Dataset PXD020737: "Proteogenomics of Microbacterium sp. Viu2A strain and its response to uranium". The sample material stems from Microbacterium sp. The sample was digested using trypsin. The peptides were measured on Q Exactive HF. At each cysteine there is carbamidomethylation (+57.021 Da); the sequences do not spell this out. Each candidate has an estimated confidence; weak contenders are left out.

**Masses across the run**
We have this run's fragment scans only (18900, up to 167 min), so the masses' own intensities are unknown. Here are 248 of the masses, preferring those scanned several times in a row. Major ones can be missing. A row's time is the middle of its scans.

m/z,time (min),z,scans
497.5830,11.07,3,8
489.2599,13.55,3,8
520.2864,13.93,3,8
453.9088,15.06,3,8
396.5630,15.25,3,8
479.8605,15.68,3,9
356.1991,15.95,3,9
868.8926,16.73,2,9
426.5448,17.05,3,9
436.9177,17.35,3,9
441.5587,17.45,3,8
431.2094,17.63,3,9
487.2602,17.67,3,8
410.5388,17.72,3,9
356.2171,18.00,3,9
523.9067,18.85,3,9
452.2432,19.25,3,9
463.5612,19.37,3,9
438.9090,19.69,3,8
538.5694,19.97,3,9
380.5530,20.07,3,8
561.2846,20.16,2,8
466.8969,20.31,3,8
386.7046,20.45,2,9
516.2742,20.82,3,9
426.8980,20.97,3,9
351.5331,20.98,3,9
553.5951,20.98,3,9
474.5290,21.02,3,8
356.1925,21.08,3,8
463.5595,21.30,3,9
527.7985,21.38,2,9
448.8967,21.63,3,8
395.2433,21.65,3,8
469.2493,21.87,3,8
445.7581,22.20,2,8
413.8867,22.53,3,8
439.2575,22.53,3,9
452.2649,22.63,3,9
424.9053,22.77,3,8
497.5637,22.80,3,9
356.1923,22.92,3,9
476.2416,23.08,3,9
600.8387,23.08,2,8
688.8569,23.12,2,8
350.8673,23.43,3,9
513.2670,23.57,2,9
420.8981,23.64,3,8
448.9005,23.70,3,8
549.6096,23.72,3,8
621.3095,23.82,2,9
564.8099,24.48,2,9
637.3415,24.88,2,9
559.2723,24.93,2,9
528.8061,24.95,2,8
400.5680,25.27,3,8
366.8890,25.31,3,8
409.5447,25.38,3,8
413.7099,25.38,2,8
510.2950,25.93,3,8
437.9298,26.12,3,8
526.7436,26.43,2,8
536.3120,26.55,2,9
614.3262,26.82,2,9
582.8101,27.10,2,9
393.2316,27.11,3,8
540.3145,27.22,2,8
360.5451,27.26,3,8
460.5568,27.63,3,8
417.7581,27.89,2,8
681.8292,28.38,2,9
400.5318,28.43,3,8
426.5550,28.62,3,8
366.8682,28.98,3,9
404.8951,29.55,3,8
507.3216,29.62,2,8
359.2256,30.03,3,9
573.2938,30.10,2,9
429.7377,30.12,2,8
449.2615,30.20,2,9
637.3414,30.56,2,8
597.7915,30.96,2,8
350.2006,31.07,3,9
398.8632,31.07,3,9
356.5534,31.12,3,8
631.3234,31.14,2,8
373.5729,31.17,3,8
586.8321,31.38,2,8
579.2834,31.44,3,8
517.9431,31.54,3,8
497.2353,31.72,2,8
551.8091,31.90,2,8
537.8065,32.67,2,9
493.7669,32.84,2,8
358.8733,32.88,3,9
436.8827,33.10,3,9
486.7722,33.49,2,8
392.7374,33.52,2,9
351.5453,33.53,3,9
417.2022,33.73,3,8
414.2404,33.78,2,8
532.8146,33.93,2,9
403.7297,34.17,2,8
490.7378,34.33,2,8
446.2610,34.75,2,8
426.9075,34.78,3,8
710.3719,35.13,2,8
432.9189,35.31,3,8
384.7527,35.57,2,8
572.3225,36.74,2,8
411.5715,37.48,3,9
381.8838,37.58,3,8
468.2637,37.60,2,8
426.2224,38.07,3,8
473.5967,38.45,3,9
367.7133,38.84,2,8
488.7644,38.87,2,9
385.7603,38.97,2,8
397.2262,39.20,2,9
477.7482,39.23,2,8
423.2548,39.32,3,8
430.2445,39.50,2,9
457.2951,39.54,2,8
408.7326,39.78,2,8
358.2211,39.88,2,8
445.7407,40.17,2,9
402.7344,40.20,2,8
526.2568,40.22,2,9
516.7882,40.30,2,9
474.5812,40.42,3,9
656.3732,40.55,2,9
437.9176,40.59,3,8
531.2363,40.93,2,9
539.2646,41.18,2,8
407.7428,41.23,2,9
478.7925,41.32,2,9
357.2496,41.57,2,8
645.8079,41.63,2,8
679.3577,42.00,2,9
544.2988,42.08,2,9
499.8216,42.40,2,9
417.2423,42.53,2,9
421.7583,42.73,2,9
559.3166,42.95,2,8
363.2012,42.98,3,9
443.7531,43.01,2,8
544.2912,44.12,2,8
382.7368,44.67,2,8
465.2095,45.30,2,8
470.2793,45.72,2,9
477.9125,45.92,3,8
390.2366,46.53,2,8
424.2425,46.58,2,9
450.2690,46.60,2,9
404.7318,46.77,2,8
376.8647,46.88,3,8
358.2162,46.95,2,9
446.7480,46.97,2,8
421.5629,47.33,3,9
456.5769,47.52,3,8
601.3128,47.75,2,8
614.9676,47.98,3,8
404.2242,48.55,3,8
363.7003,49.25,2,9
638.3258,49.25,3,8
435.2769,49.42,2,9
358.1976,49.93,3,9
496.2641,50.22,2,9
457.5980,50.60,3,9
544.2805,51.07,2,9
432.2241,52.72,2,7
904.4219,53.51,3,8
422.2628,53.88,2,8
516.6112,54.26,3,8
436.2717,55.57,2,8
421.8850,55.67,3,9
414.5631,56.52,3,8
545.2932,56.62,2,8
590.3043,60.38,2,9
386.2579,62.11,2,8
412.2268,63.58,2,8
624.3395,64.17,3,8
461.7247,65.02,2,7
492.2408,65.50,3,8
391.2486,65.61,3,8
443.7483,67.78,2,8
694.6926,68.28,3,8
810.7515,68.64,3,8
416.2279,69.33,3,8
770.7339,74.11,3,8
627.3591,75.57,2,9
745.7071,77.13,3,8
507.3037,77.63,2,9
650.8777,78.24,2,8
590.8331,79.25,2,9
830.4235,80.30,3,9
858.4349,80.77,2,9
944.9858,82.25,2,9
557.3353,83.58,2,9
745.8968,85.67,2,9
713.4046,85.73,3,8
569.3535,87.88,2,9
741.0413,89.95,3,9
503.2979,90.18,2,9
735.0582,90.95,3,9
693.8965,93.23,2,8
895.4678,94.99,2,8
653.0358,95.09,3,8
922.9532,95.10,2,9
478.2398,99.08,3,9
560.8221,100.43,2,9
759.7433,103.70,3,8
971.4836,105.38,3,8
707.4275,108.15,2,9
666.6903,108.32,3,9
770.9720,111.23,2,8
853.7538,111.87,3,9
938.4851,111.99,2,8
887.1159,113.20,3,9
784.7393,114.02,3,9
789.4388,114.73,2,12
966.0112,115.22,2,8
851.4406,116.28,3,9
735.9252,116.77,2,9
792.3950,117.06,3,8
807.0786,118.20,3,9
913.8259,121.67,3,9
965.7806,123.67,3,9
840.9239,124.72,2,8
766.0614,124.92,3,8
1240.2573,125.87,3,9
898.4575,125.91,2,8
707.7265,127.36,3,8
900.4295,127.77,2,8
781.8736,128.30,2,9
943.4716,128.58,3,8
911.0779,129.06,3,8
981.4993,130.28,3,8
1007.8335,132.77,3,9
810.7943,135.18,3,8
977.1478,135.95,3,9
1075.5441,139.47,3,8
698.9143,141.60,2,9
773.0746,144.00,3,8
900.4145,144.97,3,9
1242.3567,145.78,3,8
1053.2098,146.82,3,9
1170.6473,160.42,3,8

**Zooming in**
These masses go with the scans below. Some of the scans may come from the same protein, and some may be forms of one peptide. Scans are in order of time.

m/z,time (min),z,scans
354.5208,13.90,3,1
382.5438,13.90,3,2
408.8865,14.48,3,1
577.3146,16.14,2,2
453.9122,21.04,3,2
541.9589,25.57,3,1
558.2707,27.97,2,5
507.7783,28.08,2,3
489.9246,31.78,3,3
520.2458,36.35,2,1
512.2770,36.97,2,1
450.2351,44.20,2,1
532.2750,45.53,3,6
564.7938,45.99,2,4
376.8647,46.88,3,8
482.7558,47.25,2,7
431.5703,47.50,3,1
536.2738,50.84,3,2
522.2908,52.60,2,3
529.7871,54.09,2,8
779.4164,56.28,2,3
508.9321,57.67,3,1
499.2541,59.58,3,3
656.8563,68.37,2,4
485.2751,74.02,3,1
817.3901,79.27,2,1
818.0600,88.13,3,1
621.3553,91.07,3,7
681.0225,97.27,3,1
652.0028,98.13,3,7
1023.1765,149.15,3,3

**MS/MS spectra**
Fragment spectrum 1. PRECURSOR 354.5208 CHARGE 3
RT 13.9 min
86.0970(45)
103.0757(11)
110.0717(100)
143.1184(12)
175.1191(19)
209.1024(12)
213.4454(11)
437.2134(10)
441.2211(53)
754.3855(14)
Peak annotations: 86.0970 = immonium L/I, 110.0717 = immonium H, 175.1191 = y1+, 209.1024 = b2+, 437.2134 = b4+, 441.2211 = y3+, 754.3855 = y6+
Peptide matches:
1. HAVEALHER - 99%
Protein: Heavy metal translocating P-type ATPase (PWF71_01420, A0AAJ6APF7, Microbacterium maritypicum)

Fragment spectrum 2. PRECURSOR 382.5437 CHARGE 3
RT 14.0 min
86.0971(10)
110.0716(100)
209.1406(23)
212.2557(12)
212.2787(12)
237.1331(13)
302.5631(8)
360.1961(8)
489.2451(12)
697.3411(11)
Peak annotations: 86.0971 = immonium L/I, 110.0716 = immonium H, 209.1406 = a2+, 237.1331 = b2+, 360.1961 = y3+, 489.2451 = y4+, 697.3411 = y6+
Peptide matches:
1. HVVLAHEQGR - 45%
2. HVVIAHEQGR - 45%
Protein: S9 family peptidase (PWF71_09785, A0AAJ5SJN0, Microbacterium maritypicum)

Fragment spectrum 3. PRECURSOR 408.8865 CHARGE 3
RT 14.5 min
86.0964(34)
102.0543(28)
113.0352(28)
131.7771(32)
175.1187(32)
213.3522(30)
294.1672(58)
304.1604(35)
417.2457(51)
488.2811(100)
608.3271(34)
Peak annotations: 86.0964 = immonium L/I, 102.0543 = immonium E, 175.1187 = y1+, 294.1672 = b2+, 304.1604 = y2+, 417.2457 = y3+, 488.2811 = y4+, 608.3271 = b5+
Peptide matches:
1. RHVTNEAIER - 99%
Protein: Acyl-CoA dehydrogenase (F6W70_11945, A0AAD3ZY67, Microbacterium maritypicum)

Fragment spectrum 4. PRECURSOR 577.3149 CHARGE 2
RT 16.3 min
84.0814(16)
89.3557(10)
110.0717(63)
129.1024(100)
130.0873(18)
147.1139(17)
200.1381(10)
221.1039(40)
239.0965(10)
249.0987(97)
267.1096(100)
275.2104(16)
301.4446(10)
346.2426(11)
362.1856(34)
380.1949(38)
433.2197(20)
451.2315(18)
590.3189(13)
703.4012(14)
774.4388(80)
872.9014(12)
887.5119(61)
Peak annotations: 84.0814 = immonium K-NH3, 110.0717 = immonium H, 129.1024 = y1-H2O+, 130.0873 = y1-NH3+, 147.1139 = y1+, 200.1381 = AK internal, 249.0987 = b2-H2O+, 267.1096 = b2+, 275.2104 = y2+, 346.2426 = y3+, 362.1856 = b3-H2O+, 380.1949 = b3+, 433.2197 = b4-H2O+, 451.2315 = b4+, 590.3189 = y5+, 703.4012 = y6+, 774.4388 = y7+, 887.5119 = y8+
Peptide matches:
1. EHLAIDEAKK - 99%
Protein: 30S ribosomal protein S2 (rpsB, A0ACD4B1K3, Microbacterium maritypicum)

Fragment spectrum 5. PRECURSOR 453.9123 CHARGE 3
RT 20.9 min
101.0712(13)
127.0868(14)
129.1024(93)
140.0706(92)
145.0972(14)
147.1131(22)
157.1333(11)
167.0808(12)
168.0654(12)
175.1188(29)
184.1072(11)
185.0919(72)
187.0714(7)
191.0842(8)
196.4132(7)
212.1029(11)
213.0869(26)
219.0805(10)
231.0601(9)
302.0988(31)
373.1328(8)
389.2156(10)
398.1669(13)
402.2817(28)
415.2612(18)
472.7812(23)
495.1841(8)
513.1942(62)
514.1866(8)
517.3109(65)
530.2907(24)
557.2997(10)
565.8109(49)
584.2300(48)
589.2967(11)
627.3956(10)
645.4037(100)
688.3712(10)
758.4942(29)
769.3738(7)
Peak annotations: 101.0712 = a1+, 129.1024 = y1-H2O+, 147.1131 = y1+, 187.0714 = AD internal, 212.1029 = b2-H2O+, 213.0869 = b2-NH3+, 231.0601 = DD internal, 302.0988 = ADD internal, 373.1328 = ADDA internal, 398.1669 = b4-H2O+, 402.2817 = y3+, 415.2612 = y7++, 472.7812 = y8++, 513.1942 = b5-H2O+, 514.1866 = b5-NH3+, 517.3109 = y4+, 530.2907 = y9++, 557.2997 = y10-NH3++, 565.8109 = y10++, 584.2300 = b6-H2O+, 627.3956 = y5-H2O+, 645.4037 = y5+, 758.4942 = y6+
Peptide matches:
1. QTADDAIKDRVK - 99%
Protein: Polyribonucleotide nucleotidyltransferase (pnp, A0A4Y4B6L8, Microbacterium maritypicum)

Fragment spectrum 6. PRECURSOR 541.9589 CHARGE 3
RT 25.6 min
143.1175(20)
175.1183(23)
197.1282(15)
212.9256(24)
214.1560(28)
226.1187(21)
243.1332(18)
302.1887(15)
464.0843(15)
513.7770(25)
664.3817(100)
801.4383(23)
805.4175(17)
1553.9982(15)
Peak annotations: 175.1183 = y1+, 226.1187 = PQ internal, 243.1332 = b2+, 513.7770 = y8++, 664.3817 = y5+, 801.4383 = y6+, 805.4175 = b7-H2O+
Peptide matches:
1. EILQNPQHPYTKR - 70%
2. QILENPQHPYTKR - 20%
Protein: a variant or close relative of ABC transporter ATP-binding protein (NMQ05_11845, A0ACD4B2I8, Microbacterium maritypicum), if the peptide is right

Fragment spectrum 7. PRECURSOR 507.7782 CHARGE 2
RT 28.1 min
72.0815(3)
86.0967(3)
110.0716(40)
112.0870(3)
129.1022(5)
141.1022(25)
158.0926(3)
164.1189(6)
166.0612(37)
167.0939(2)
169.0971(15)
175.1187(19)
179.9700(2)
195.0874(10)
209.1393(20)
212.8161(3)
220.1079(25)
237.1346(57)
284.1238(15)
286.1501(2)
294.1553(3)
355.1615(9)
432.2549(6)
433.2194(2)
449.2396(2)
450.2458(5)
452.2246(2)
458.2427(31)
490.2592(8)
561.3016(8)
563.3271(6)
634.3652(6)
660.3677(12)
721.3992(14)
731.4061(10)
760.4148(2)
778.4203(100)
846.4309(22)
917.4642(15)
Peak annotations: 72.0815 = immonium V, 86.0967 = immonium L/I, 110.0716 = immonium H, 112.0870 = immonium R-NH3, 158.0926 = y1-NH3+, 167.0939 = HG-CO internal, 175.1187 = y1+, 195.0874 = HG internal, 209.1393 = a2+, 237.1346 = b2+, 286.1501 = y2-NH3+, 294.1553 = b3+, 433.2194 = y3-NH3+, 449.2396 = y8-H2O++, 450.2458 = y3+, 452.2246 = b5+, 458.2427 = y8++, 563.3271 = y4+, 634.3652 = y5+, 721.3992 = y6+, 760.4148 = y7-H2O+, 778.4203 = y7+
Peptide matches:
1. VHGSAIFQR - 99%
Protein: Polyribonucleotide nucleotidyltransferase (pnp, A0A4Y4B6L8, Microbacterium maritypicum)

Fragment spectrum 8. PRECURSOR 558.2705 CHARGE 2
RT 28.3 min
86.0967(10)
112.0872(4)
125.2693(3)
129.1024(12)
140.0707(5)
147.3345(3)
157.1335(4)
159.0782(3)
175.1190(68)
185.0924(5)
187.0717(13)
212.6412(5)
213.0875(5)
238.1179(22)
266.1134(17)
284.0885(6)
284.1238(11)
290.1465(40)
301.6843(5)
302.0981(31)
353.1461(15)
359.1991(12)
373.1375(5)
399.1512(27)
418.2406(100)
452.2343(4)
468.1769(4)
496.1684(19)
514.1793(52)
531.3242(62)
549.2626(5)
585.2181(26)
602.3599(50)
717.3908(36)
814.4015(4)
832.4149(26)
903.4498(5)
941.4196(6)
Peak annotations: 86.0967 = immonium L/I, 112.0872 = immonium R-NH3, 159.0782 = AD-CO internal, 175.1190 = y1+, 185.0924 = a2+, 187.0717 = AD internal, 213.0875 = b2+, 266.1134 = b3-H2O+, 284.1238 = b3+, 290.1465 = y2+, 301.6843 = y5++, 302.0981 = ADD internal, 359.1991 = y6++, 373.1375 = ADDA internal, 399.1512 = b4+, 418.2406 = y3+, 452.2343 = y8++, 496.1684 = b5-H2O+, 514.1793 = b5+, 531.3242 = y4+, 549.2626 = parent-H2O++, 585.2181 = b6+, 602.3599 = y5+, 717.3908 = y6+, 814.4015 = y7-H2O+, 832.4149 = y7+, 903.4498 = y8+, 941.4196 = b9+
Peptide matches:
1. [Gln->pyro-Glu]-QTADDAIKDR - 99%
Protein: Polyribonucleotide nucleotidyltransferase (pnp, A0A4Y4B6L8, Microbacterium maritypicum)

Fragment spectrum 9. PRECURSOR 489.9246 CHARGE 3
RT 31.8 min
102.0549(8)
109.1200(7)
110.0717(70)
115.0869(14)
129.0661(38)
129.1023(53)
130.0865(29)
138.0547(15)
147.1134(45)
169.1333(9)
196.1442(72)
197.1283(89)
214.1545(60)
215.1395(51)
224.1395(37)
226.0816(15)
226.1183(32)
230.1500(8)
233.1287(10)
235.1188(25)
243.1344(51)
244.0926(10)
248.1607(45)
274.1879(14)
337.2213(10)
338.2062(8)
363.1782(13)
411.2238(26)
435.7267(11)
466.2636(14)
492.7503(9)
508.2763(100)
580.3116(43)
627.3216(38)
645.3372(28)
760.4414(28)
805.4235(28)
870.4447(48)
Peak annotations: 102.0549 = immonium E, 110.0717 = immonium H, 129.1023 = y1-H2O+, 130.0865 = y1-NH3+, 147.1134 = y1+, 214.1545 = a2+, 215.1395 = LE-CO internal, 224.1395 = b2-H2O+, 226.0816 = EN-H2O internal, 226.1183 = PQ internal, 230.1500 = y2-H2O+, 235.1188 = HP internal, 243.1344 = LE internal, 244.0926 = EN internal, 248.1607 = y2+, 337.2213 = b3-H2O+, 338.2062 = b3-NH3+, 363.1782 = PQH internal, 411.2238 = y3+, 435.7267 = y7++, 466.2636 = b4-H2O+, 492.7503 = y8++, 508.2763 = y4+, 580.3116 = b5-H2O+, 627.3216 = y5-H2O+, 645.3372 = y5+, 805.4235 = b7-H2O+, 870.4447 = y7+
Peptide matches:
1. QILENPQHPYTK - 85%
2. EILQNPQHPYTK - 5%
Protein: ABC transporter ATP-binding protein (NMQ05_11845, A0ACD4B2I8, Microbacterium maritypicum)

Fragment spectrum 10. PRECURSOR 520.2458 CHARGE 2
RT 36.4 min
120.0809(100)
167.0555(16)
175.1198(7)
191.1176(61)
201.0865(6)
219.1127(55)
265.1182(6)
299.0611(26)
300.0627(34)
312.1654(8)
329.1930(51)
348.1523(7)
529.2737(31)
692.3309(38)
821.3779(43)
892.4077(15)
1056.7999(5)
Peak annotations: 120.0809 = immonium F, 175.1198 = y1+, 191.1176 = a2+, 201.0865 = AE internal, 219.1127 = b2+, 312.1654 = y3-NH3+, 329.1930 = y3+, 348.1523 = b3+, 529.2737 = y5+, 692.3309 = y6+, 821.3779 = y7+, 892.4077 = y8+
Peptide matches:
1. FAEYAEPGR - 99%
Protein: Sulfurtransferase (F6W70_08780, A0A4Y4B5P2, Microbacterium maritypicum)

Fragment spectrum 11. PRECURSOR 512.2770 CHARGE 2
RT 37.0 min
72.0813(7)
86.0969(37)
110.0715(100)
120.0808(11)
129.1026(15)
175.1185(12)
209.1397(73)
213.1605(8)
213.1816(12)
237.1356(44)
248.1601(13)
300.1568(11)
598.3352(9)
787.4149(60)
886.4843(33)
Peak annotations: 72.0813 = immonium V, 86.0969 = immonium L/I, 110.0715 = immonium H, 175.1185 = y1+, 209.1397 = a2+, 237.1356 = b2+, 787.4149 = y7+, 886.4843 = y8+
Peptide matches:
1. HVNGAWLAR - 90%
Protein: Peptidase M13 (F6W70_01225, A0AAD3X4Q1, Microbacterium maritypicum)

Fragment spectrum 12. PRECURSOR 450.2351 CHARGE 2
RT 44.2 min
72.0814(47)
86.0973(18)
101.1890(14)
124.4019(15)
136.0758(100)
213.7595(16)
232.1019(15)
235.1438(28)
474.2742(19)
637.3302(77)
Peak annotations: 72.0814 = immonium V, 86.0973 = immonium L/I, 136.0758 = immonium Y, 235.1438 = a2+, 474.2742 = y4+, 637.3302 = y5+
Peptide matches:
1. VYYGLER - 90%
Protein: Ribosomal silencing factor RsfS (rsfS, A0A4Y3QN33, Microbacterium testaceum)

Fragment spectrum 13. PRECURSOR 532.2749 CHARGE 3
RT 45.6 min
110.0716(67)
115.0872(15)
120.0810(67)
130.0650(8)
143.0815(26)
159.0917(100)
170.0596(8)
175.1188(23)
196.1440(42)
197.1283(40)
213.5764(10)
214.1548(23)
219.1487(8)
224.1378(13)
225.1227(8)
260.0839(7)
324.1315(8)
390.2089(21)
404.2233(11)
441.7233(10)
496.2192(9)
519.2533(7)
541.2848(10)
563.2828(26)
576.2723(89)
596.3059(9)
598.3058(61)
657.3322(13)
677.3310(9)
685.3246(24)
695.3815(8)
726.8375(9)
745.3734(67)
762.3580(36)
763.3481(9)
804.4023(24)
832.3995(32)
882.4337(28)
Peak annotations: 110.0716 = immonium H, 120.0810 = immonium F, 175.1188 = y1+, 214.1548 = a2+, 224.1378 = b2-H2O+, 225.1227 = b2-NH3+, 404.2233 = y3+, 441.7233 = y7++, 519.2533 = b10-NH3++, 541.2848 = y4+, 563.2828 = y10++, 596.3059 = b11++, 598.3058 = y5+, 677.3310 = y12++, 695.3815 = b7-H2O+, 745.3734 = y6+, 882.4337 = y7+
Peptide matches:
1. QLLDSGVHFGHQTR - 99%
Protein: 30S ribosomal protein S2 (rpsB, A0ACD4B1K3, Microbacterium maritypicum)

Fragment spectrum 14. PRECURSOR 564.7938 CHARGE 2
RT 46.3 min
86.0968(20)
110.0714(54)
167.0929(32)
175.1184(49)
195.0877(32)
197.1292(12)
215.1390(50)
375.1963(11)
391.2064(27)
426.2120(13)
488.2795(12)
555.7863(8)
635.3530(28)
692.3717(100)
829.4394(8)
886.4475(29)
Peak annotations: 86.0968 = immonium L/I, 110.0714 = immonium H, 167.0929 = GH-CO internal, 175.1184 = y1+, 195.0877 = GH internal, 215.1390 = a2+, 375.1963 = y3+, 488.2795 = y4+, 555.7863 = parent-H2O++, 635.3530 = y5+, 692.3717 = y6+, 829.4394 = y7+, 886.4475 = y8+
Peptide matches:
1. EIGHGFLAER - 99%
Protein: Polyribonucleotide nucleotidyltransferase (pnp, A0A4Y4B6L8, Microbacterium maritypicum)

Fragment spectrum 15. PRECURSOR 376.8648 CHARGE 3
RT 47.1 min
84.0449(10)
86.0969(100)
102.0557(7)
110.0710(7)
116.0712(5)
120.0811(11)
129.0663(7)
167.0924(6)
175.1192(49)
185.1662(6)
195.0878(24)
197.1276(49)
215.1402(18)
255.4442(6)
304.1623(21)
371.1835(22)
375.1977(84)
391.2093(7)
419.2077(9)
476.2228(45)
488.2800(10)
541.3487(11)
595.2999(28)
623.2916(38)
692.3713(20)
Same neutral mass as scan 14, in a different charge state. Shared peaks include that scan's y1+, y3+, y4+ and y6+.
Peak annotations: 84.0449 = immonium E-H2O, 86.0969 = immonium L/I, 102.0557 = a1+, 110.0710 = immonium H, 120.0811 = immonium F, 167.0924 = GH-CO internal, 175.1192 = y1+, 195.0878 = GH internal, 215.1402 = a2+, 304.1623 = y2+, 371.1835 = parent-NH3+++, 375.1977 = y3+, 419.2077 = b4-H2O+, 476.2228 = b5-H2O+, 488.2800 = y4+, 623.2916 = b6-H2O+, 692.3713 = y6+
Peptide matches:
1. EIGHGFLAER - 99%
Protein: Polyribonucleotide nucleotidyltransferase (pnp, A0A4Y4B6L8, Microbacterium maritypicum)

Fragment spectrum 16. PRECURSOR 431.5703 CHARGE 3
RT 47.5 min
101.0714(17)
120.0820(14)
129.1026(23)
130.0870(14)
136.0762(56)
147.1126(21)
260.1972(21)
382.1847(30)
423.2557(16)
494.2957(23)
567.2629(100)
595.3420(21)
Peak annotations: 101.0714 = immonium Q, 129.1026 = y1-H2O+, 130.0870 = y1-NH3+, 136.0762 = immonium Y, 147.1126 = y1+, 260.1972 = y2+, 382.1847 = b4-H2O+, 423.2557 = y3+, 494.2957 = y4+, 567.2629 = b6-H2O+, 595.3420 = y5+
Peptide matches:
1. EGGRQGLTAYLK - 90%
Protein: Aldehyde dehydrogenase family protein (NMQ05_07535, A0ACD4BA85, Microbacterium maritypicum)

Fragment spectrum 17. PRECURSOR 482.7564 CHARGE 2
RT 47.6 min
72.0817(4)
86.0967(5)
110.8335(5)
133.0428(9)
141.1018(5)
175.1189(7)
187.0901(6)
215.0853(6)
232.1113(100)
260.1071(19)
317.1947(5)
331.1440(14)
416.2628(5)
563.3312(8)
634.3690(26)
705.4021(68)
Peak annotations: 72.0817 = immonium V, 133.0428 = a1+, 175.1189 = y1+, 232.1113 = a2+, 260.1071 = b2+, 317.1947 = y3+, 331.1440 = b3+, 416.2628 = y4+, 563.3312 = y5+, 634.3690 = y6+, 705.4021 = y7+
Peptide matches:
1. CVAAFVAAR - 99%
Protein: 2-amino-3-ketobutyrate coenzyme A ligase (kbl, A0AAD3X5W5, Microbacterium maritypicum)

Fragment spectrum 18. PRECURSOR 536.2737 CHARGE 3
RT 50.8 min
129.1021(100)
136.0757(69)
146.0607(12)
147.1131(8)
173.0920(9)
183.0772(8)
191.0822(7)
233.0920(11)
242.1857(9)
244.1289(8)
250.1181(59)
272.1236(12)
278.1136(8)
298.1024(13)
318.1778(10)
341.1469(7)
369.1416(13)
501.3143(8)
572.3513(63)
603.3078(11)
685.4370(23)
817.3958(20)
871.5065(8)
Peak annotations: 129.1021 = y1-H2O+, 136.0757 = immonium Y, 147.1131 = y1+, 244.1289 = y2-NH3+, 250.1181 = a2+, 272.1236 = DGV internal, 278.1136 = b2+, 318.1778 = y3+, 603.3078 = y6+
Peptide matches:
1. NYDGVLKVDGEVGNK - 90%
Protein: Fructose-bisphosphate aldolase (fbaA, A0AAD3X654, Microbacterium maritypicum)

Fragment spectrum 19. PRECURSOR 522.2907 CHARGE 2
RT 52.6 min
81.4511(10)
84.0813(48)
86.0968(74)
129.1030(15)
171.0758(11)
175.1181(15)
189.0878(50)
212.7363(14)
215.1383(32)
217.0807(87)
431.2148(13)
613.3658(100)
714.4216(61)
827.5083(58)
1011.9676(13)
Peak annotations: 86.0968 = immonium L/I, 175.1181 = y1+, 189.0878 = a2+, 215.1383 = IT internal, 217.0807 = b2+, 431.2148 = b4+, 613.3658 = y5+, 714.4216 = y6+, 827.5083 = y7+
Peptide matches:
1. SEITPELVR - 99%
Protein: Asp-tRNA(Asn)/Glu-tRNA(Gln) amidotransferase subunit GatC (gatC, A0ACD4B1B5, Microbacterium maritypicum)

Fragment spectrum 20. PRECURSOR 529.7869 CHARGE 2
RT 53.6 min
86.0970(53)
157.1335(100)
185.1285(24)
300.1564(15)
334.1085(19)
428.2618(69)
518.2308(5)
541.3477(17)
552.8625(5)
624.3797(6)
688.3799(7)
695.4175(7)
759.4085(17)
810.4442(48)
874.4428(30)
Peak annotations: 86.0970 = immonium L/I, 157.1335 = a2+, 185.1285 = b2+, 300.1564 = b3+, 334.1085 = DAM[Oxidation] internal, 428.2618 = y4+, 518.2308 = b5+, 541.3477 = y5+, 624.3797 = y6-CH4SO+, 688.3799 = y6+, 695.4175 = y7-CH4SO+, 759.4085 = y7+, 810.4442 = y8-CH4SO+, 874.4428 = y8+
Peptide matches:
1. AIDAM[Oxidation]IPVGR - 99%
Protein: F0F1 ATP synthase subunit alpha (atpA, A0ACD4B1R8, Microbacterium maritypicum)

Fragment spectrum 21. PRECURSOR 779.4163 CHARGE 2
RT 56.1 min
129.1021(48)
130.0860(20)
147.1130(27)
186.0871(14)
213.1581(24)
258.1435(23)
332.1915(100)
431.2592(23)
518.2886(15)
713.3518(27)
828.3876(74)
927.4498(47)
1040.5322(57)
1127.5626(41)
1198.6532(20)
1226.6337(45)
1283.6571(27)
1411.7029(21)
Peak annotations: 129.1021 = y1-H2O+, 130.0860 = y1-NH3+, 147.1130 = y1+, 186.0871 = GQ internal, 213.1581 = VL internal, 258.1435 = y2-NH3+, 332.1915 = y3+, 431.2592 = y4+, 518.2886 = y5+, 713.3518 = b6+, 828.3876 = b7+, 927.4498 = b8+, 1040.5322 = b9+, 1127.5626 = b10+, 1226.6337 = b11+, 1283.6571 = b12+, 1411.7029 = b13+
Peptide matches:
1. RVENVDDVLSVGQK - 99%
Protein: Polyribonucleotide nucleotidyltransferase (pnp, A0A4Y4B6L8, Microbacterium maritypicum)

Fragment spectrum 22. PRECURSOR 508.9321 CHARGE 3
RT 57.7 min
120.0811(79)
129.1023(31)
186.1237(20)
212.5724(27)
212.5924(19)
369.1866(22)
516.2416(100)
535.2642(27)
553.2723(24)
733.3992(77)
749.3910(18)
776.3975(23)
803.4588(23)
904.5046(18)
Peak annotations: 120.0811 = immonium F, 369.1866 = b3+, 516.2416 = y4+, 535.2642 = b5-H2O+, 553.2723 = b5+, 749.3910 = b7+, 776.3975 = y6+
Peptide matches:
1. RPDPSPVFLPERD - 90%
Protein: SGNH/GDSL hydrolase family protein (F6W70_08090, A0AAD3ZZT0, Microbacterium maritypicum)

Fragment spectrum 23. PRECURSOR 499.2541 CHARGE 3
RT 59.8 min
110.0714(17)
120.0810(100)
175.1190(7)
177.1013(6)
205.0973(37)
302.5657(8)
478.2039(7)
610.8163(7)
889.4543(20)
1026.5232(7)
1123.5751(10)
Peak annotations: 110.0714 = immonium H, 120.0810 = immonium F, 175.1190 = y1+, 177.1013 = a2+, 205.0973 = b2+, 478.2039 = y4+, 610.8163 = y12++, 889.4543 = y9+, 1026.5232 = y10+, 1123.5751 = y11+
Peptide matches:
1. FGAPPHGGIALGMDR - 99%
Protein: Aspartate--tRNA ligase (aspS, A0ACD4B8C9, Microbacterium maritypicum)

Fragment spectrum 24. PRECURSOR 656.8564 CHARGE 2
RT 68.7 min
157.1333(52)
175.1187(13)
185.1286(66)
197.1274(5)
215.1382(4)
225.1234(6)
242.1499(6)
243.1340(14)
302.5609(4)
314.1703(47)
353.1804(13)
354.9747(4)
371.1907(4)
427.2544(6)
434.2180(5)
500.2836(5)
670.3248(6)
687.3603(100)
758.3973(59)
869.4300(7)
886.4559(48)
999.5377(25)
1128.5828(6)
Peak annotations: 157.1333 = a2+, 175.1187 = y1+, 185.1286 = b2+, 215.1382 = LE-CO internal, 225.1234 = LE-H2O internal, 242.1499 = LQ internal, 243.1340 = LE internal, 314.1703 = b3+, 371.1907 = y7-NH3++, 427.2544 = b4+, 434.2180 = y3+, 687.3603 = y6+, 758.3973 = y7+, 869.4300 = y8-NH3+, 886.4559 = y8+, 999.5377 = y9+, 1128.5828 = y10+
Peptide matches:
1. ALELQAPGVMQR - 99%
Protein: F0F1 ATP synthase subunit alpha (atpA, A0ACD4B1R8, Microbacterium maritypicum)

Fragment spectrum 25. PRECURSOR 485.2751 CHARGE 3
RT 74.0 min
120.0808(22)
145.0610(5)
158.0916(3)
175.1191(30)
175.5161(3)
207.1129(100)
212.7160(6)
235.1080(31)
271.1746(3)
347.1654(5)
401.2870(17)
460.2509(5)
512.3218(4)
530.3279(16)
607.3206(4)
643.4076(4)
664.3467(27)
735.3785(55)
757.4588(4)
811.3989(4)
Peak annotations: 145.0610 = a2+, 158.0916 = y1-NH3+, 175.1191 = y1+, 271.1746 = y2-NH3+, 401.2870 = y3+, 512.3218 = y4-H2O+, 530.3279 = y4+, 643.4076 = y5+, 757.4588 = y6+, 811.3989 = b8+
Peptide matches:
1. DGTLRGPNIELLR - 45%
2. DGTLRGPNLELLR - 45%
Protein: 1-(5-phosphoribosyl)-5-[(5-phosphoribosylamino)methylideneamino] imidazole-4-carboxamide isomerase (hisA, A0A4Y4B3E9, Microbacterium maritypicum)

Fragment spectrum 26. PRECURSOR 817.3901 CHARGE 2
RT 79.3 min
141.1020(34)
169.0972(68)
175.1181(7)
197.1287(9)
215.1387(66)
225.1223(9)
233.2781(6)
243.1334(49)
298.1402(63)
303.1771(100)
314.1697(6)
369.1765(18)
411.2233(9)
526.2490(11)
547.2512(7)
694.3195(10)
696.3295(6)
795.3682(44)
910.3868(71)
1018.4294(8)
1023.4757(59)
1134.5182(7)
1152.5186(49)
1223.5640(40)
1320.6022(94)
Peak annotations: 141.1020 = AP-CO internal, 169.0972 = AP internal, 175.1181 = y1+, 215.1387 = a2+, 225.1223 = b2-H2O+, 243.1334 = b2+, 298.1402 = PAE internal, 303.1771 = y2+, 314.1697 = b3+, 369.1765 = APAE internal, 411.2233 = b4+, 526.2490 = PAELD internal, 547.2512 = y4+, 694.3195 = y5+, 696.3295 = y12++, 795.3682 = y6+, 910.3868 = y7+, 1023.4757 = y8+, 1134.5182 = y9-H2O+, 1152.5186 = y9+, 1223.5640 = y10+, 1320.6022 = y11+
Peptide matches:
1. ELAPAELDTFEDQR - 99%
Protein: Large ribosomal subunit protein uL29 (rpmC, A0A4Y4B184, Microbacterium maritypicum)

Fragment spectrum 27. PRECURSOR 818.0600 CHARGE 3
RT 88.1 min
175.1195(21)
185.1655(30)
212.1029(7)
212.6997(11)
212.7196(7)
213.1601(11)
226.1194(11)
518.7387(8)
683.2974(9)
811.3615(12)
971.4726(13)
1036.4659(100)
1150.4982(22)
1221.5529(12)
Peak annotations: 175.1195 = y1+, 185.1655 = a2+, 212.1029 = NP internal, 213.1601 = b2+, 226.1194 = PQ internal, 518.7387 = y8++, 683.2974 = y5+, 811.3615 = y6+, 971.4726 = b9+, 1036.4659 = y8+, 1150.4982 = y9+, 1221.5529 = y10+
Peptide matches:
1. IVEQGTVDEIFANPQQEYTDR - 90%
Protein: ABC transporter ATP-binding protein (NMQ05_11845, A0ACD4B2I8, Microbacterium maritypicum)

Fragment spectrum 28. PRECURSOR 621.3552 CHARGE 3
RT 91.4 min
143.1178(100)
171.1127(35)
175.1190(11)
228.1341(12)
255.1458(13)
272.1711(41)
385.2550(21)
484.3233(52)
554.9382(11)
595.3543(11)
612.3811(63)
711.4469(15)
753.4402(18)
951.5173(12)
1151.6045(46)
Peak annotations: 143.1178 = a2+, 171.1127 = b2+, 175.1190 = y1+, 228.1341 = VQ internal, 255.1458 = y2-NH3+, 272.1711 = y2+, 385.2550 = y3+, 484.3233 = y4+, 595.3543 = y5-NH3+, 612.3811 = y5+, 711.4469 = y6+, 753.4402 = y13++, 951.5173 = b9+, 1151.6045 = b11+
Peptide matches:
1. GLADIRPLDAEVQVIPR - 99%
Protein: Polyribonucleotide nucleotidyltransferase (pnp, A0A4Y4B6L8, Microbacterium maritypicum)

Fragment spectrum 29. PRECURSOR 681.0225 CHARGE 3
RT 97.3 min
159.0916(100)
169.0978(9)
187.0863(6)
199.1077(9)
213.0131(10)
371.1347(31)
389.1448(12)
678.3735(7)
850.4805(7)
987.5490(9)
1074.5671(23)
Peak annotations: 159.0916 = immonium W, 169.0978 = PA internal, 199.1077 = PT internal, 371.1347 = b3-H2O+, 389.1448 = b3+, 678.3735 = y12++, 850.4805 = y7+, 1074.5671 = y9+
Peptide matches:
1. DSWVPTPALSHAILTYNR - 90%
Protein: Phosphoglucomutase (Alpha-D-glucose-1,6-bisphosphate-dependent) (pgm, A0ACD4B4C6, Microbacterium maritypicum)

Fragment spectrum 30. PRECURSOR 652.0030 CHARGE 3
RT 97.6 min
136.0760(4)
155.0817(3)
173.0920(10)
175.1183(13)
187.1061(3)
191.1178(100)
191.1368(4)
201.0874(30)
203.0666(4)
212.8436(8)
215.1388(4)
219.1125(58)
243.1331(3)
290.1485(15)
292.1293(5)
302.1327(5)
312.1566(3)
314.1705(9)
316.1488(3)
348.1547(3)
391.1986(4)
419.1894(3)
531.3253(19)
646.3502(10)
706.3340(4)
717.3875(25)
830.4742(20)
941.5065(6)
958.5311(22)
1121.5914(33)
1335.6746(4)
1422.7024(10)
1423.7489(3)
Peak annotations: 136.0760 = immonium Y, 173.0920 = AE-CO internal, 175.1183 = y1+, 191.1178 = a2+, 201.0874 = AE internal, 203.0666 = SD internal, 215.1388 = EL-CO internal, 219.1125 = b2+, 243.1331 = EL internal, 290.1485 = b3+, 292.1293 = YQ internal, 302.1327 = SDV internal, 314.1705 = AEL internal, 316.1488 = LSD internal, 348.1547 = FAE internal, 391.1986 = a4+, 419.1894 = b4+, 531.3253 = y4+, 646.3502 = y5+, 717.3875 = y6+, 830.4742 = y7+, 941.5065 = y8-NH3+, 958.5311 = y8+, 1121.5914 = y9+, 1335.6746 = y11+, 1422.7024 = y12+
Peptide matches:
1. AFAELSDVYQIADKVER - 99%
Protein: Polyribonucleotide nucleotidyltransferase (pnp, A0A4Y4B6L8, Microbacterium maritypicum)

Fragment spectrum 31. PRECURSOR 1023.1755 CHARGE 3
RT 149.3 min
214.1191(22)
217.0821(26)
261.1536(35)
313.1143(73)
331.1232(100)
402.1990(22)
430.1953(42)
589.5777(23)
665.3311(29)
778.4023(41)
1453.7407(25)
Peak annotations: 214.1191 = NV internal, 217.0821 = b2+, 261.1536 = y3+, 313.1143 = b3-H2O+, 331.1232 = b3+, 402.1990 = a4+, 430.1953 = b4+, 665.3311 = y6+, 778.4023 = y7+, 1453.7407 = y13+
Peptide matches:
1. DTNVLDDATVAELEKQTDAFILEFQGGK - 90%
Protein: F0F1 ATP synthase subunit alpha (atpA, A0ACD4B1R8, Microbacterium maritypicum)

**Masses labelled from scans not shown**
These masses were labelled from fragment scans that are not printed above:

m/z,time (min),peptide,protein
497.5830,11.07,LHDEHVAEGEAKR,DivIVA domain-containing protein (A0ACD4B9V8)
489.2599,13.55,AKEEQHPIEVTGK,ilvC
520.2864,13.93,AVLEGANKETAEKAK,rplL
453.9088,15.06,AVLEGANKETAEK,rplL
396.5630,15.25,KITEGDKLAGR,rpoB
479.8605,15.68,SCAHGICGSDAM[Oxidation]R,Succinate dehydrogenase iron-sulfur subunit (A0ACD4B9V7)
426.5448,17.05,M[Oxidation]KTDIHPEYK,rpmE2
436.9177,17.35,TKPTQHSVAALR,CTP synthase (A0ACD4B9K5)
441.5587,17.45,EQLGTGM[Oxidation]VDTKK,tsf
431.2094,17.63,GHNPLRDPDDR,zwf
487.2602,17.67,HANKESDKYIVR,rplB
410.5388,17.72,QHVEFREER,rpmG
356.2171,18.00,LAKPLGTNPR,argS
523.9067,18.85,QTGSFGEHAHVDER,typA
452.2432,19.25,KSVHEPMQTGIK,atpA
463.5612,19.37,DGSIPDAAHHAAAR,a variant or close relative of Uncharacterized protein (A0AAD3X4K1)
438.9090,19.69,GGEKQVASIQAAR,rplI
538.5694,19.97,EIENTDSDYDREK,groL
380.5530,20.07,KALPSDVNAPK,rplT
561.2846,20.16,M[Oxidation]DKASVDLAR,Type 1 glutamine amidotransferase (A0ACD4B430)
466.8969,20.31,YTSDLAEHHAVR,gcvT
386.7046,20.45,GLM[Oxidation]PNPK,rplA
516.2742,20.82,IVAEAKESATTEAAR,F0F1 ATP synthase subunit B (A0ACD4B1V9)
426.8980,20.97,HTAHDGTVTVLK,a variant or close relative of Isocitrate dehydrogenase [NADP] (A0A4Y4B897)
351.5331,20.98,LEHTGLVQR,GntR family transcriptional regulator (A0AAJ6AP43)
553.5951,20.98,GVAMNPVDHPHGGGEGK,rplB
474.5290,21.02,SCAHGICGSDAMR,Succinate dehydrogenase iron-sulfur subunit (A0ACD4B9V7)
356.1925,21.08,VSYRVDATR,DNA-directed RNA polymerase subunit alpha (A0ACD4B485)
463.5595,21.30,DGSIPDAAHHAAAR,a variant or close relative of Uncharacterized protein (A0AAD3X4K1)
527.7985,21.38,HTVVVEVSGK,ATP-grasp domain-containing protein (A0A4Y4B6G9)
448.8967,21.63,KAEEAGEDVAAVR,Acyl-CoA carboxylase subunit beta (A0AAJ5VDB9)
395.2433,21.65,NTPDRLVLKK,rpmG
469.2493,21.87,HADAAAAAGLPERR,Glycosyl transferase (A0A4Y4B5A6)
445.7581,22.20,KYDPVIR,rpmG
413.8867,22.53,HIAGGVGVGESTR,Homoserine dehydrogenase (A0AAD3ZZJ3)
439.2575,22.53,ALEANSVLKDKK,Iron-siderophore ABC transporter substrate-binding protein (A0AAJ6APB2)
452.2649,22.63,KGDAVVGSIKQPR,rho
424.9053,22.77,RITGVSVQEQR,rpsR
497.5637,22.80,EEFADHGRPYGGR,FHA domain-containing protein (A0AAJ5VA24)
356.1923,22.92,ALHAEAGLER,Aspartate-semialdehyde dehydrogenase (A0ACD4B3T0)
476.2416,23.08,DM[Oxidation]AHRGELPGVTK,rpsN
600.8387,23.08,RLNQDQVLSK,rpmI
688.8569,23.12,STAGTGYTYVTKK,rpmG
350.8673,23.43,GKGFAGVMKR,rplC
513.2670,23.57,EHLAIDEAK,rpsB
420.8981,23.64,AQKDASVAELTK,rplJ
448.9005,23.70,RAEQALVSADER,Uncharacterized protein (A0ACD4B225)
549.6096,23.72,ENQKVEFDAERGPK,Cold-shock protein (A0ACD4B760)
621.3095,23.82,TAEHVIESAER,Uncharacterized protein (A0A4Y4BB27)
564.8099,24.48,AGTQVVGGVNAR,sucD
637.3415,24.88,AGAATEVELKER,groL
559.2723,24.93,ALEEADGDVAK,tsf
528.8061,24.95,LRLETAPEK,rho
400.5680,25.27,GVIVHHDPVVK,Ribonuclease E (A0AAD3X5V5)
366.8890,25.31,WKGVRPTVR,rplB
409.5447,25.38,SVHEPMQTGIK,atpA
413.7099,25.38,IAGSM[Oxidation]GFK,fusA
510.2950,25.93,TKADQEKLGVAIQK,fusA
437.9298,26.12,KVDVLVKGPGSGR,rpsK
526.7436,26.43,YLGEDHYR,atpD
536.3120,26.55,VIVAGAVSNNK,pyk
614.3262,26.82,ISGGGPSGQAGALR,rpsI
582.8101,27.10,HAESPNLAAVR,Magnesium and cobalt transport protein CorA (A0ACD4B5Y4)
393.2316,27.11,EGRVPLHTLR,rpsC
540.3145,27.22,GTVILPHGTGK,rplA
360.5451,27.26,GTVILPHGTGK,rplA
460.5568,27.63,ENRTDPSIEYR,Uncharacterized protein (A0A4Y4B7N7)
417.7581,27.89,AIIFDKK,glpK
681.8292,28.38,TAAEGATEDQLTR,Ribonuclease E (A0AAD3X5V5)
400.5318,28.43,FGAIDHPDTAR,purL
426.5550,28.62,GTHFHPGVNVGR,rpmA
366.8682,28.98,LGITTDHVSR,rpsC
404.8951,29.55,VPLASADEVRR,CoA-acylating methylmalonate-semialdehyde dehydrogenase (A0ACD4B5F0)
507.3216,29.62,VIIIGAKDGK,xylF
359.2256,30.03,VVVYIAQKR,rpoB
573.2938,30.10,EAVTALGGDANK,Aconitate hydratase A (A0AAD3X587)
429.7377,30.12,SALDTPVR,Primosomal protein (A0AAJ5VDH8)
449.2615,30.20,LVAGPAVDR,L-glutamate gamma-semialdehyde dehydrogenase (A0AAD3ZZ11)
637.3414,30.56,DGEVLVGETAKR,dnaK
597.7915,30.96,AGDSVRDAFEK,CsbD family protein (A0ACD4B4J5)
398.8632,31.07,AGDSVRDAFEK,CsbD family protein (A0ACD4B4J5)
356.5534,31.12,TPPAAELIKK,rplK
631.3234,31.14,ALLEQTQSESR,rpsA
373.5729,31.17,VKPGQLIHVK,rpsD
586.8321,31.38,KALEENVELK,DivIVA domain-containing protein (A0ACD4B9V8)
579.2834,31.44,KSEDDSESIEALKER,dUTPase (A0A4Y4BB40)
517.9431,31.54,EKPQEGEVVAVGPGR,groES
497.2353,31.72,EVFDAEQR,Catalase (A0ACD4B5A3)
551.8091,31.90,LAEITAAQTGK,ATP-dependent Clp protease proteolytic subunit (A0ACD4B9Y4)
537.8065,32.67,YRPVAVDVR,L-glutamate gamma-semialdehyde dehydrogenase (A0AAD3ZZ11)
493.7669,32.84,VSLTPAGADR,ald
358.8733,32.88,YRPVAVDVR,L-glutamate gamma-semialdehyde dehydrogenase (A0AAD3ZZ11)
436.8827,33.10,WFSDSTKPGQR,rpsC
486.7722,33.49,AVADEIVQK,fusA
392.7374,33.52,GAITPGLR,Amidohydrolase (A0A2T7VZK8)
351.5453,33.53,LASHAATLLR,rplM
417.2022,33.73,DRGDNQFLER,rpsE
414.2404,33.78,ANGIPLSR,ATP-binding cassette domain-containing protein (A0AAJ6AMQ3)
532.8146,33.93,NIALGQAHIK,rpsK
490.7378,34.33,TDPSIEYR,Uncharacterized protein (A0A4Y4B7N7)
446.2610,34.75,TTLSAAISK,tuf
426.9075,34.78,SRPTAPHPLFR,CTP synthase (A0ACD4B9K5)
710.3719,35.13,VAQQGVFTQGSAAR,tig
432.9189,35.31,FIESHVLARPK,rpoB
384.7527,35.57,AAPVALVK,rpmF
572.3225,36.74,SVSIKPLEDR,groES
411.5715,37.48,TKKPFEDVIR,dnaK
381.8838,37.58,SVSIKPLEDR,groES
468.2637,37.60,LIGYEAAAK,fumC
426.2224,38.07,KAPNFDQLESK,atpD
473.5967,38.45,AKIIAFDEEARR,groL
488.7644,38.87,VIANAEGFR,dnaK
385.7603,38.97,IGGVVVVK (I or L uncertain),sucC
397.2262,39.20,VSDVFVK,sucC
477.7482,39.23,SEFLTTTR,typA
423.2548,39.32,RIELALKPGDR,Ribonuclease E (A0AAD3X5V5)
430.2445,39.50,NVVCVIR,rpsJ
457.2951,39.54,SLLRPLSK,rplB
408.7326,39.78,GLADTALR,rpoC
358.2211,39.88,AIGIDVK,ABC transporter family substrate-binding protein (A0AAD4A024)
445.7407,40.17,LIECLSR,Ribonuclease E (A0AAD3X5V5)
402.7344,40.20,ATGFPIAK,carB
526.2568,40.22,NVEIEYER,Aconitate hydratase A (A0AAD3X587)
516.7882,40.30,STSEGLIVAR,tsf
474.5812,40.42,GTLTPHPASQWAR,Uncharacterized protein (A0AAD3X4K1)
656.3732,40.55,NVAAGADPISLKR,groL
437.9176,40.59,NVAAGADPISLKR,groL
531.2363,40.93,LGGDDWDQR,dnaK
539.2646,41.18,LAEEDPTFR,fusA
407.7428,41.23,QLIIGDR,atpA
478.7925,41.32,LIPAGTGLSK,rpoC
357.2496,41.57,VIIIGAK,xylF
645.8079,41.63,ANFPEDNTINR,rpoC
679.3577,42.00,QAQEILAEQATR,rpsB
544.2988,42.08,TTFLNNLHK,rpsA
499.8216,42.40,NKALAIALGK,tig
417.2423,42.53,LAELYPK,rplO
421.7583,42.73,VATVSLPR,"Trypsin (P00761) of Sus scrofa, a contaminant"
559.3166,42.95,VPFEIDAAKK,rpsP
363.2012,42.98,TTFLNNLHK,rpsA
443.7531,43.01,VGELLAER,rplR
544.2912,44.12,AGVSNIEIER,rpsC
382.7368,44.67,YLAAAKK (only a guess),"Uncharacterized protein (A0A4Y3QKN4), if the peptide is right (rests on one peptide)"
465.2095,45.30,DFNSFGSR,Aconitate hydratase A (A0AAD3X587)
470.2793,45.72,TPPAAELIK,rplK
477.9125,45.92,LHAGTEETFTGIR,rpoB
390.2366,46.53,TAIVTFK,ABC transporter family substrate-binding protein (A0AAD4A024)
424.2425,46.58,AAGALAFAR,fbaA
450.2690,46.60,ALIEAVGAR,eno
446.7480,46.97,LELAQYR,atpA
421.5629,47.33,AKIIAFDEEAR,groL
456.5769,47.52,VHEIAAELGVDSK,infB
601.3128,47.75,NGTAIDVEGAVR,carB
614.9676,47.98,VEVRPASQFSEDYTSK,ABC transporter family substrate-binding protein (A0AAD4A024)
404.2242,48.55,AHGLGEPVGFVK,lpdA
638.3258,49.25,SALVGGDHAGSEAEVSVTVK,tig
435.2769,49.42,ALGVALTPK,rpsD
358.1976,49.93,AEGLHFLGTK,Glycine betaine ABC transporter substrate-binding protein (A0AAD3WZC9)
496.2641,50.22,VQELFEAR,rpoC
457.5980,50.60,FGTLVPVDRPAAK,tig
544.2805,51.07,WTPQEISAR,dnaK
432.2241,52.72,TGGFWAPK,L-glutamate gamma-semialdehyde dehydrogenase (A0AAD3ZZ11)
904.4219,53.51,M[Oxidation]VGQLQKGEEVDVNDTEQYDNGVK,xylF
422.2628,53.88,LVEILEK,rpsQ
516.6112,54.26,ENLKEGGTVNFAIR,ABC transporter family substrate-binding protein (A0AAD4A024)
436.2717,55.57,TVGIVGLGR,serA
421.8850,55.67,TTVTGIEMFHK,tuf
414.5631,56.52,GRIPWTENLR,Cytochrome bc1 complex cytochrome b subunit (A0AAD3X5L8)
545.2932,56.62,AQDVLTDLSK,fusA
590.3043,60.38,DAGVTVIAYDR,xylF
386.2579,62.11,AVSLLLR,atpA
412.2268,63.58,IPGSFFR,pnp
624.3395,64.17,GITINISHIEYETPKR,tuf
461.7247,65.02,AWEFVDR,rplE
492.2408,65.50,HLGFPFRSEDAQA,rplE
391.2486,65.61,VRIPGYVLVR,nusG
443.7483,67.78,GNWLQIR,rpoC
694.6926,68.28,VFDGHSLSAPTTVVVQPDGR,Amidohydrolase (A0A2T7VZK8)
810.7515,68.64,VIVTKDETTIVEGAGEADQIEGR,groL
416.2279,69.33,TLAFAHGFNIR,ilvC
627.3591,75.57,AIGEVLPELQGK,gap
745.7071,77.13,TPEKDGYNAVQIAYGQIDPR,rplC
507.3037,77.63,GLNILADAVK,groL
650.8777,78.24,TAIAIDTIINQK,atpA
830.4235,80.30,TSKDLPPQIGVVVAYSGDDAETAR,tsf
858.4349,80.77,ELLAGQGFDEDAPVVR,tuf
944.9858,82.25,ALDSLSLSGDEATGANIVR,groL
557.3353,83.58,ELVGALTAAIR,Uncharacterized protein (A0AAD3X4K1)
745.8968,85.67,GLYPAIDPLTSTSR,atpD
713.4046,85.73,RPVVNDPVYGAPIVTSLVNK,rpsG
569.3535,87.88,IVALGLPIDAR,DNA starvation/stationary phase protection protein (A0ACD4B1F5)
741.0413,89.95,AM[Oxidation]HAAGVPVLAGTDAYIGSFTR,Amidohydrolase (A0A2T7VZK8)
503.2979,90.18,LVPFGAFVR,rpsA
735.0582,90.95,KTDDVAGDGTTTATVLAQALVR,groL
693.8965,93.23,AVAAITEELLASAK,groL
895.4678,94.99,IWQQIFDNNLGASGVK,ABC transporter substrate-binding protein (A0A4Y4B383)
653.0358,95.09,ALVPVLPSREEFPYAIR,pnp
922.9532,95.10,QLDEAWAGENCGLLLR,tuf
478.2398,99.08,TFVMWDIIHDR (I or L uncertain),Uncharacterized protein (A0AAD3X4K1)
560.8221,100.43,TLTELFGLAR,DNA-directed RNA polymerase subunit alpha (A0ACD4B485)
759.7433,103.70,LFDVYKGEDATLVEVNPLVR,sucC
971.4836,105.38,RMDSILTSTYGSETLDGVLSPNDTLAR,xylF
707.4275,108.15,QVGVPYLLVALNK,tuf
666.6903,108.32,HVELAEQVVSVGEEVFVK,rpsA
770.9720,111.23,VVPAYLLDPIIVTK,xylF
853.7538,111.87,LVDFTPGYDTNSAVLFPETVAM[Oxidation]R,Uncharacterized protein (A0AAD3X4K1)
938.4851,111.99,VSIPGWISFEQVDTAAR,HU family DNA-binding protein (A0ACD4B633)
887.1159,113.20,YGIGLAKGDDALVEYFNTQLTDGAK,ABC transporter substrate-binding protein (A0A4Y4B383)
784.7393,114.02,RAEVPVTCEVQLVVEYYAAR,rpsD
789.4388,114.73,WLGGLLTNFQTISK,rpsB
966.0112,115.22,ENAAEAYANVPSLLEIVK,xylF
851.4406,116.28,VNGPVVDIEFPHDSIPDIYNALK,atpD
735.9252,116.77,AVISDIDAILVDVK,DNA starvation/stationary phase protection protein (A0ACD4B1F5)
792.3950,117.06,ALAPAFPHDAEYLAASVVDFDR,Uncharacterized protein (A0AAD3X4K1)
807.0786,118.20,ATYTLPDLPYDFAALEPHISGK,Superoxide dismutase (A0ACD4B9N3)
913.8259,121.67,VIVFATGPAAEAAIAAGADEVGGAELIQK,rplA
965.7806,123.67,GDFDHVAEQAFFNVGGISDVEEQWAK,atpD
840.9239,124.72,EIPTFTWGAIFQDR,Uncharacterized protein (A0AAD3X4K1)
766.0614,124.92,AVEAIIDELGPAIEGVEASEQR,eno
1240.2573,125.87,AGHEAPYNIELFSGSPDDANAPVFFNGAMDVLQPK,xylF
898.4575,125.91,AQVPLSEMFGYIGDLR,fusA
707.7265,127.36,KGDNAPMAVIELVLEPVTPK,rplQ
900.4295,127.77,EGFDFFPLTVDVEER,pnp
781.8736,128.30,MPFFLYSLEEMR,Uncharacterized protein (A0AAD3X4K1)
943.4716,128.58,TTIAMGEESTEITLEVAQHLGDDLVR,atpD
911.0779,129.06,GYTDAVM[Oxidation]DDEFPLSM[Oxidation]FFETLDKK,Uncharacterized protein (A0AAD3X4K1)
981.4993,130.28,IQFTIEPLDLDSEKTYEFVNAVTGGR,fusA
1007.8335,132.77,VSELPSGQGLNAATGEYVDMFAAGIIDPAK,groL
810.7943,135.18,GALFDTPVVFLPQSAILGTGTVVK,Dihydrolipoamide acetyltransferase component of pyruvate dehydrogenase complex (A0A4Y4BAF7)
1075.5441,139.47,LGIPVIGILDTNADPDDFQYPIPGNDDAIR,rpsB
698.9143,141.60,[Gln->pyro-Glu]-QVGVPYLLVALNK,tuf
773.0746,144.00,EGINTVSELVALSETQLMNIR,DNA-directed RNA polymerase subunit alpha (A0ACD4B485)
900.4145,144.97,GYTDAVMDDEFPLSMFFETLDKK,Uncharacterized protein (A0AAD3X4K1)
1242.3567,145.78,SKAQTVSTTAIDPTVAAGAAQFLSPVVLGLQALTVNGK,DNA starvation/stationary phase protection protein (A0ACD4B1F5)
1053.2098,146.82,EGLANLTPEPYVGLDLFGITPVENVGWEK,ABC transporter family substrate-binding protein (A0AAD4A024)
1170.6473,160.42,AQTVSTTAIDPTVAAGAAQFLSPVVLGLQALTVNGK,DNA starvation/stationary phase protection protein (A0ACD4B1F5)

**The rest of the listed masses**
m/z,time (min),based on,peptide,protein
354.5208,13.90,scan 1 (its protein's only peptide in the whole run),HAVEALHER,Heavy metal translocating P-type ATPase (A0AAJ6APF7) (rests on one peptide)
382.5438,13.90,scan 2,HVVLAHEQGR (I or L uncertain),S9 family peptidase (A0AAJ5SJN0)
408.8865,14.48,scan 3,RHVTNEAIER,Acyl-CoA dehydrogenase (A0AAD3ZY67)
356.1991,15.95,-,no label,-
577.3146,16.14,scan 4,EHLAIDEAKK,rpsB
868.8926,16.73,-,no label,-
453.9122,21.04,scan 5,QTADDAIKDRVK,pnp
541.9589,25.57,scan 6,EILQNPQHPYTKR (uncertain),"a variant or close relative of ABC transporter ATP-binding protein (A0ACD4B2I8), if the peptide is right"
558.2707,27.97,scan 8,[Gln->pyro-Glu]-QTADDAIKDR,pnp
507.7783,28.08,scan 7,VHGSAIFQR,pnp
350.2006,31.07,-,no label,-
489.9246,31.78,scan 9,QILENPQHPYTK,ABC transporter ATP-binding protein (A0ACD4B2I8)
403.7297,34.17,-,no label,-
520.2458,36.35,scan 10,FAEYAEPGR,Sulfurtransferase (A0A4Y4B5P2)
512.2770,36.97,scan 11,HVNGAWLAR,Peptidase M13 (A0AAD3X4Q1)
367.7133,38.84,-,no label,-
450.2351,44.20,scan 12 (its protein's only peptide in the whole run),VYYGLER,rsfS (rests on one peptide)
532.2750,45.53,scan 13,QLLDSGVHFGHQTR,rpsB
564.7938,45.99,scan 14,EIGHGFLAER,pnp
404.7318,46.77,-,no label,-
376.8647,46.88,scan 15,EIGHGFLAER,pnp
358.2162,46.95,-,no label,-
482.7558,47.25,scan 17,CVAAFVAAR,kbl
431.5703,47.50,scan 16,EGGRQGLTAYLK,Aldehyde dehydrogenase family protein (A0ACD4BA85)
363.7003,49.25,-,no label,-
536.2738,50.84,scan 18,NYDGVLKVDGEVGNK,fbaA
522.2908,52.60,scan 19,SEITPELVR,gatC
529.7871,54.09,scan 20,AIDAM[Oxidation]IPVGR,atpA
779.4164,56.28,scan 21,RVENVDDVLSVGQK,pnp
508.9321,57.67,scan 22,RPDPSPVFLPERD,SGNH/GDSL hydrolase family protein (A0AAD3ZZT0)
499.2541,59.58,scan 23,FGAPPHGGIALGMDR,aspS
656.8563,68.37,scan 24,ALELQAPGVMQR,atpA
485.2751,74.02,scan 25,DGTLRGPNIELLR (I or L uncertain),hisA
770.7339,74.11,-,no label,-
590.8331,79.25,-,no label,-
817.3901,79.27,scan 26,ELAPAELDTFEDQR,rpmC
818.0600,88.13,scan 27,IVEQGTVDEIFANPQQEYTDR,ABC transporter ATP-binding protein (A0ACD4B2I8)
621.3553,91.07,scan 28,GLADIRPLDAEVQVIPR,pnp
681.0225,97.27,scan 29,DSWVPTPALSHAILTYNR,pgm
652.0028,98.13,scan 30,AFAELSDVYQIADKVER,pnp
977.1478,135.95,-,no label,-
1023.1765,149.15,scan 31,DTNVLDDATVAELEKQTDAFILEFQGGK,atpA

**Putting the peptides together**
- Scans 4 and 13: 2 peptides of 30S ribosomal protein S2 (rpsB, A0ACD4B1K3, Microbacterium maritypicum). These scans cover residues 8-21 and 170-179 of its 316 residues.
- Scans 5, 7, 8, 14, 15, 21, 28 and 30: 7 peptides of Polyribonucleotide nucleotidyltransferase (pnp, A0A4Y4B6L8, Microbacterium maritypicum). These scans cover residues 286-314, 361-386, 441-450 and 708-721 of its 758 residues.
- Scans 9 and 27: 2 peptides of ABC transporter ATP-binding protein (NMQ05_11845, A0ACD4B2I8, Microbacterium maritypicum). These scans cover residues 249-260 and 522-542 of its 557 residues. Scan 6 may belong here too.
- Scans 20, 24 and 31: 3 peptides of F0F1 ATP synthase subunit alpha (atpA, A0ACD4B1R8, Microbacterium maritypicum). These scans cover residues 132-143, 156-165 and 488-515 of its 546 residues.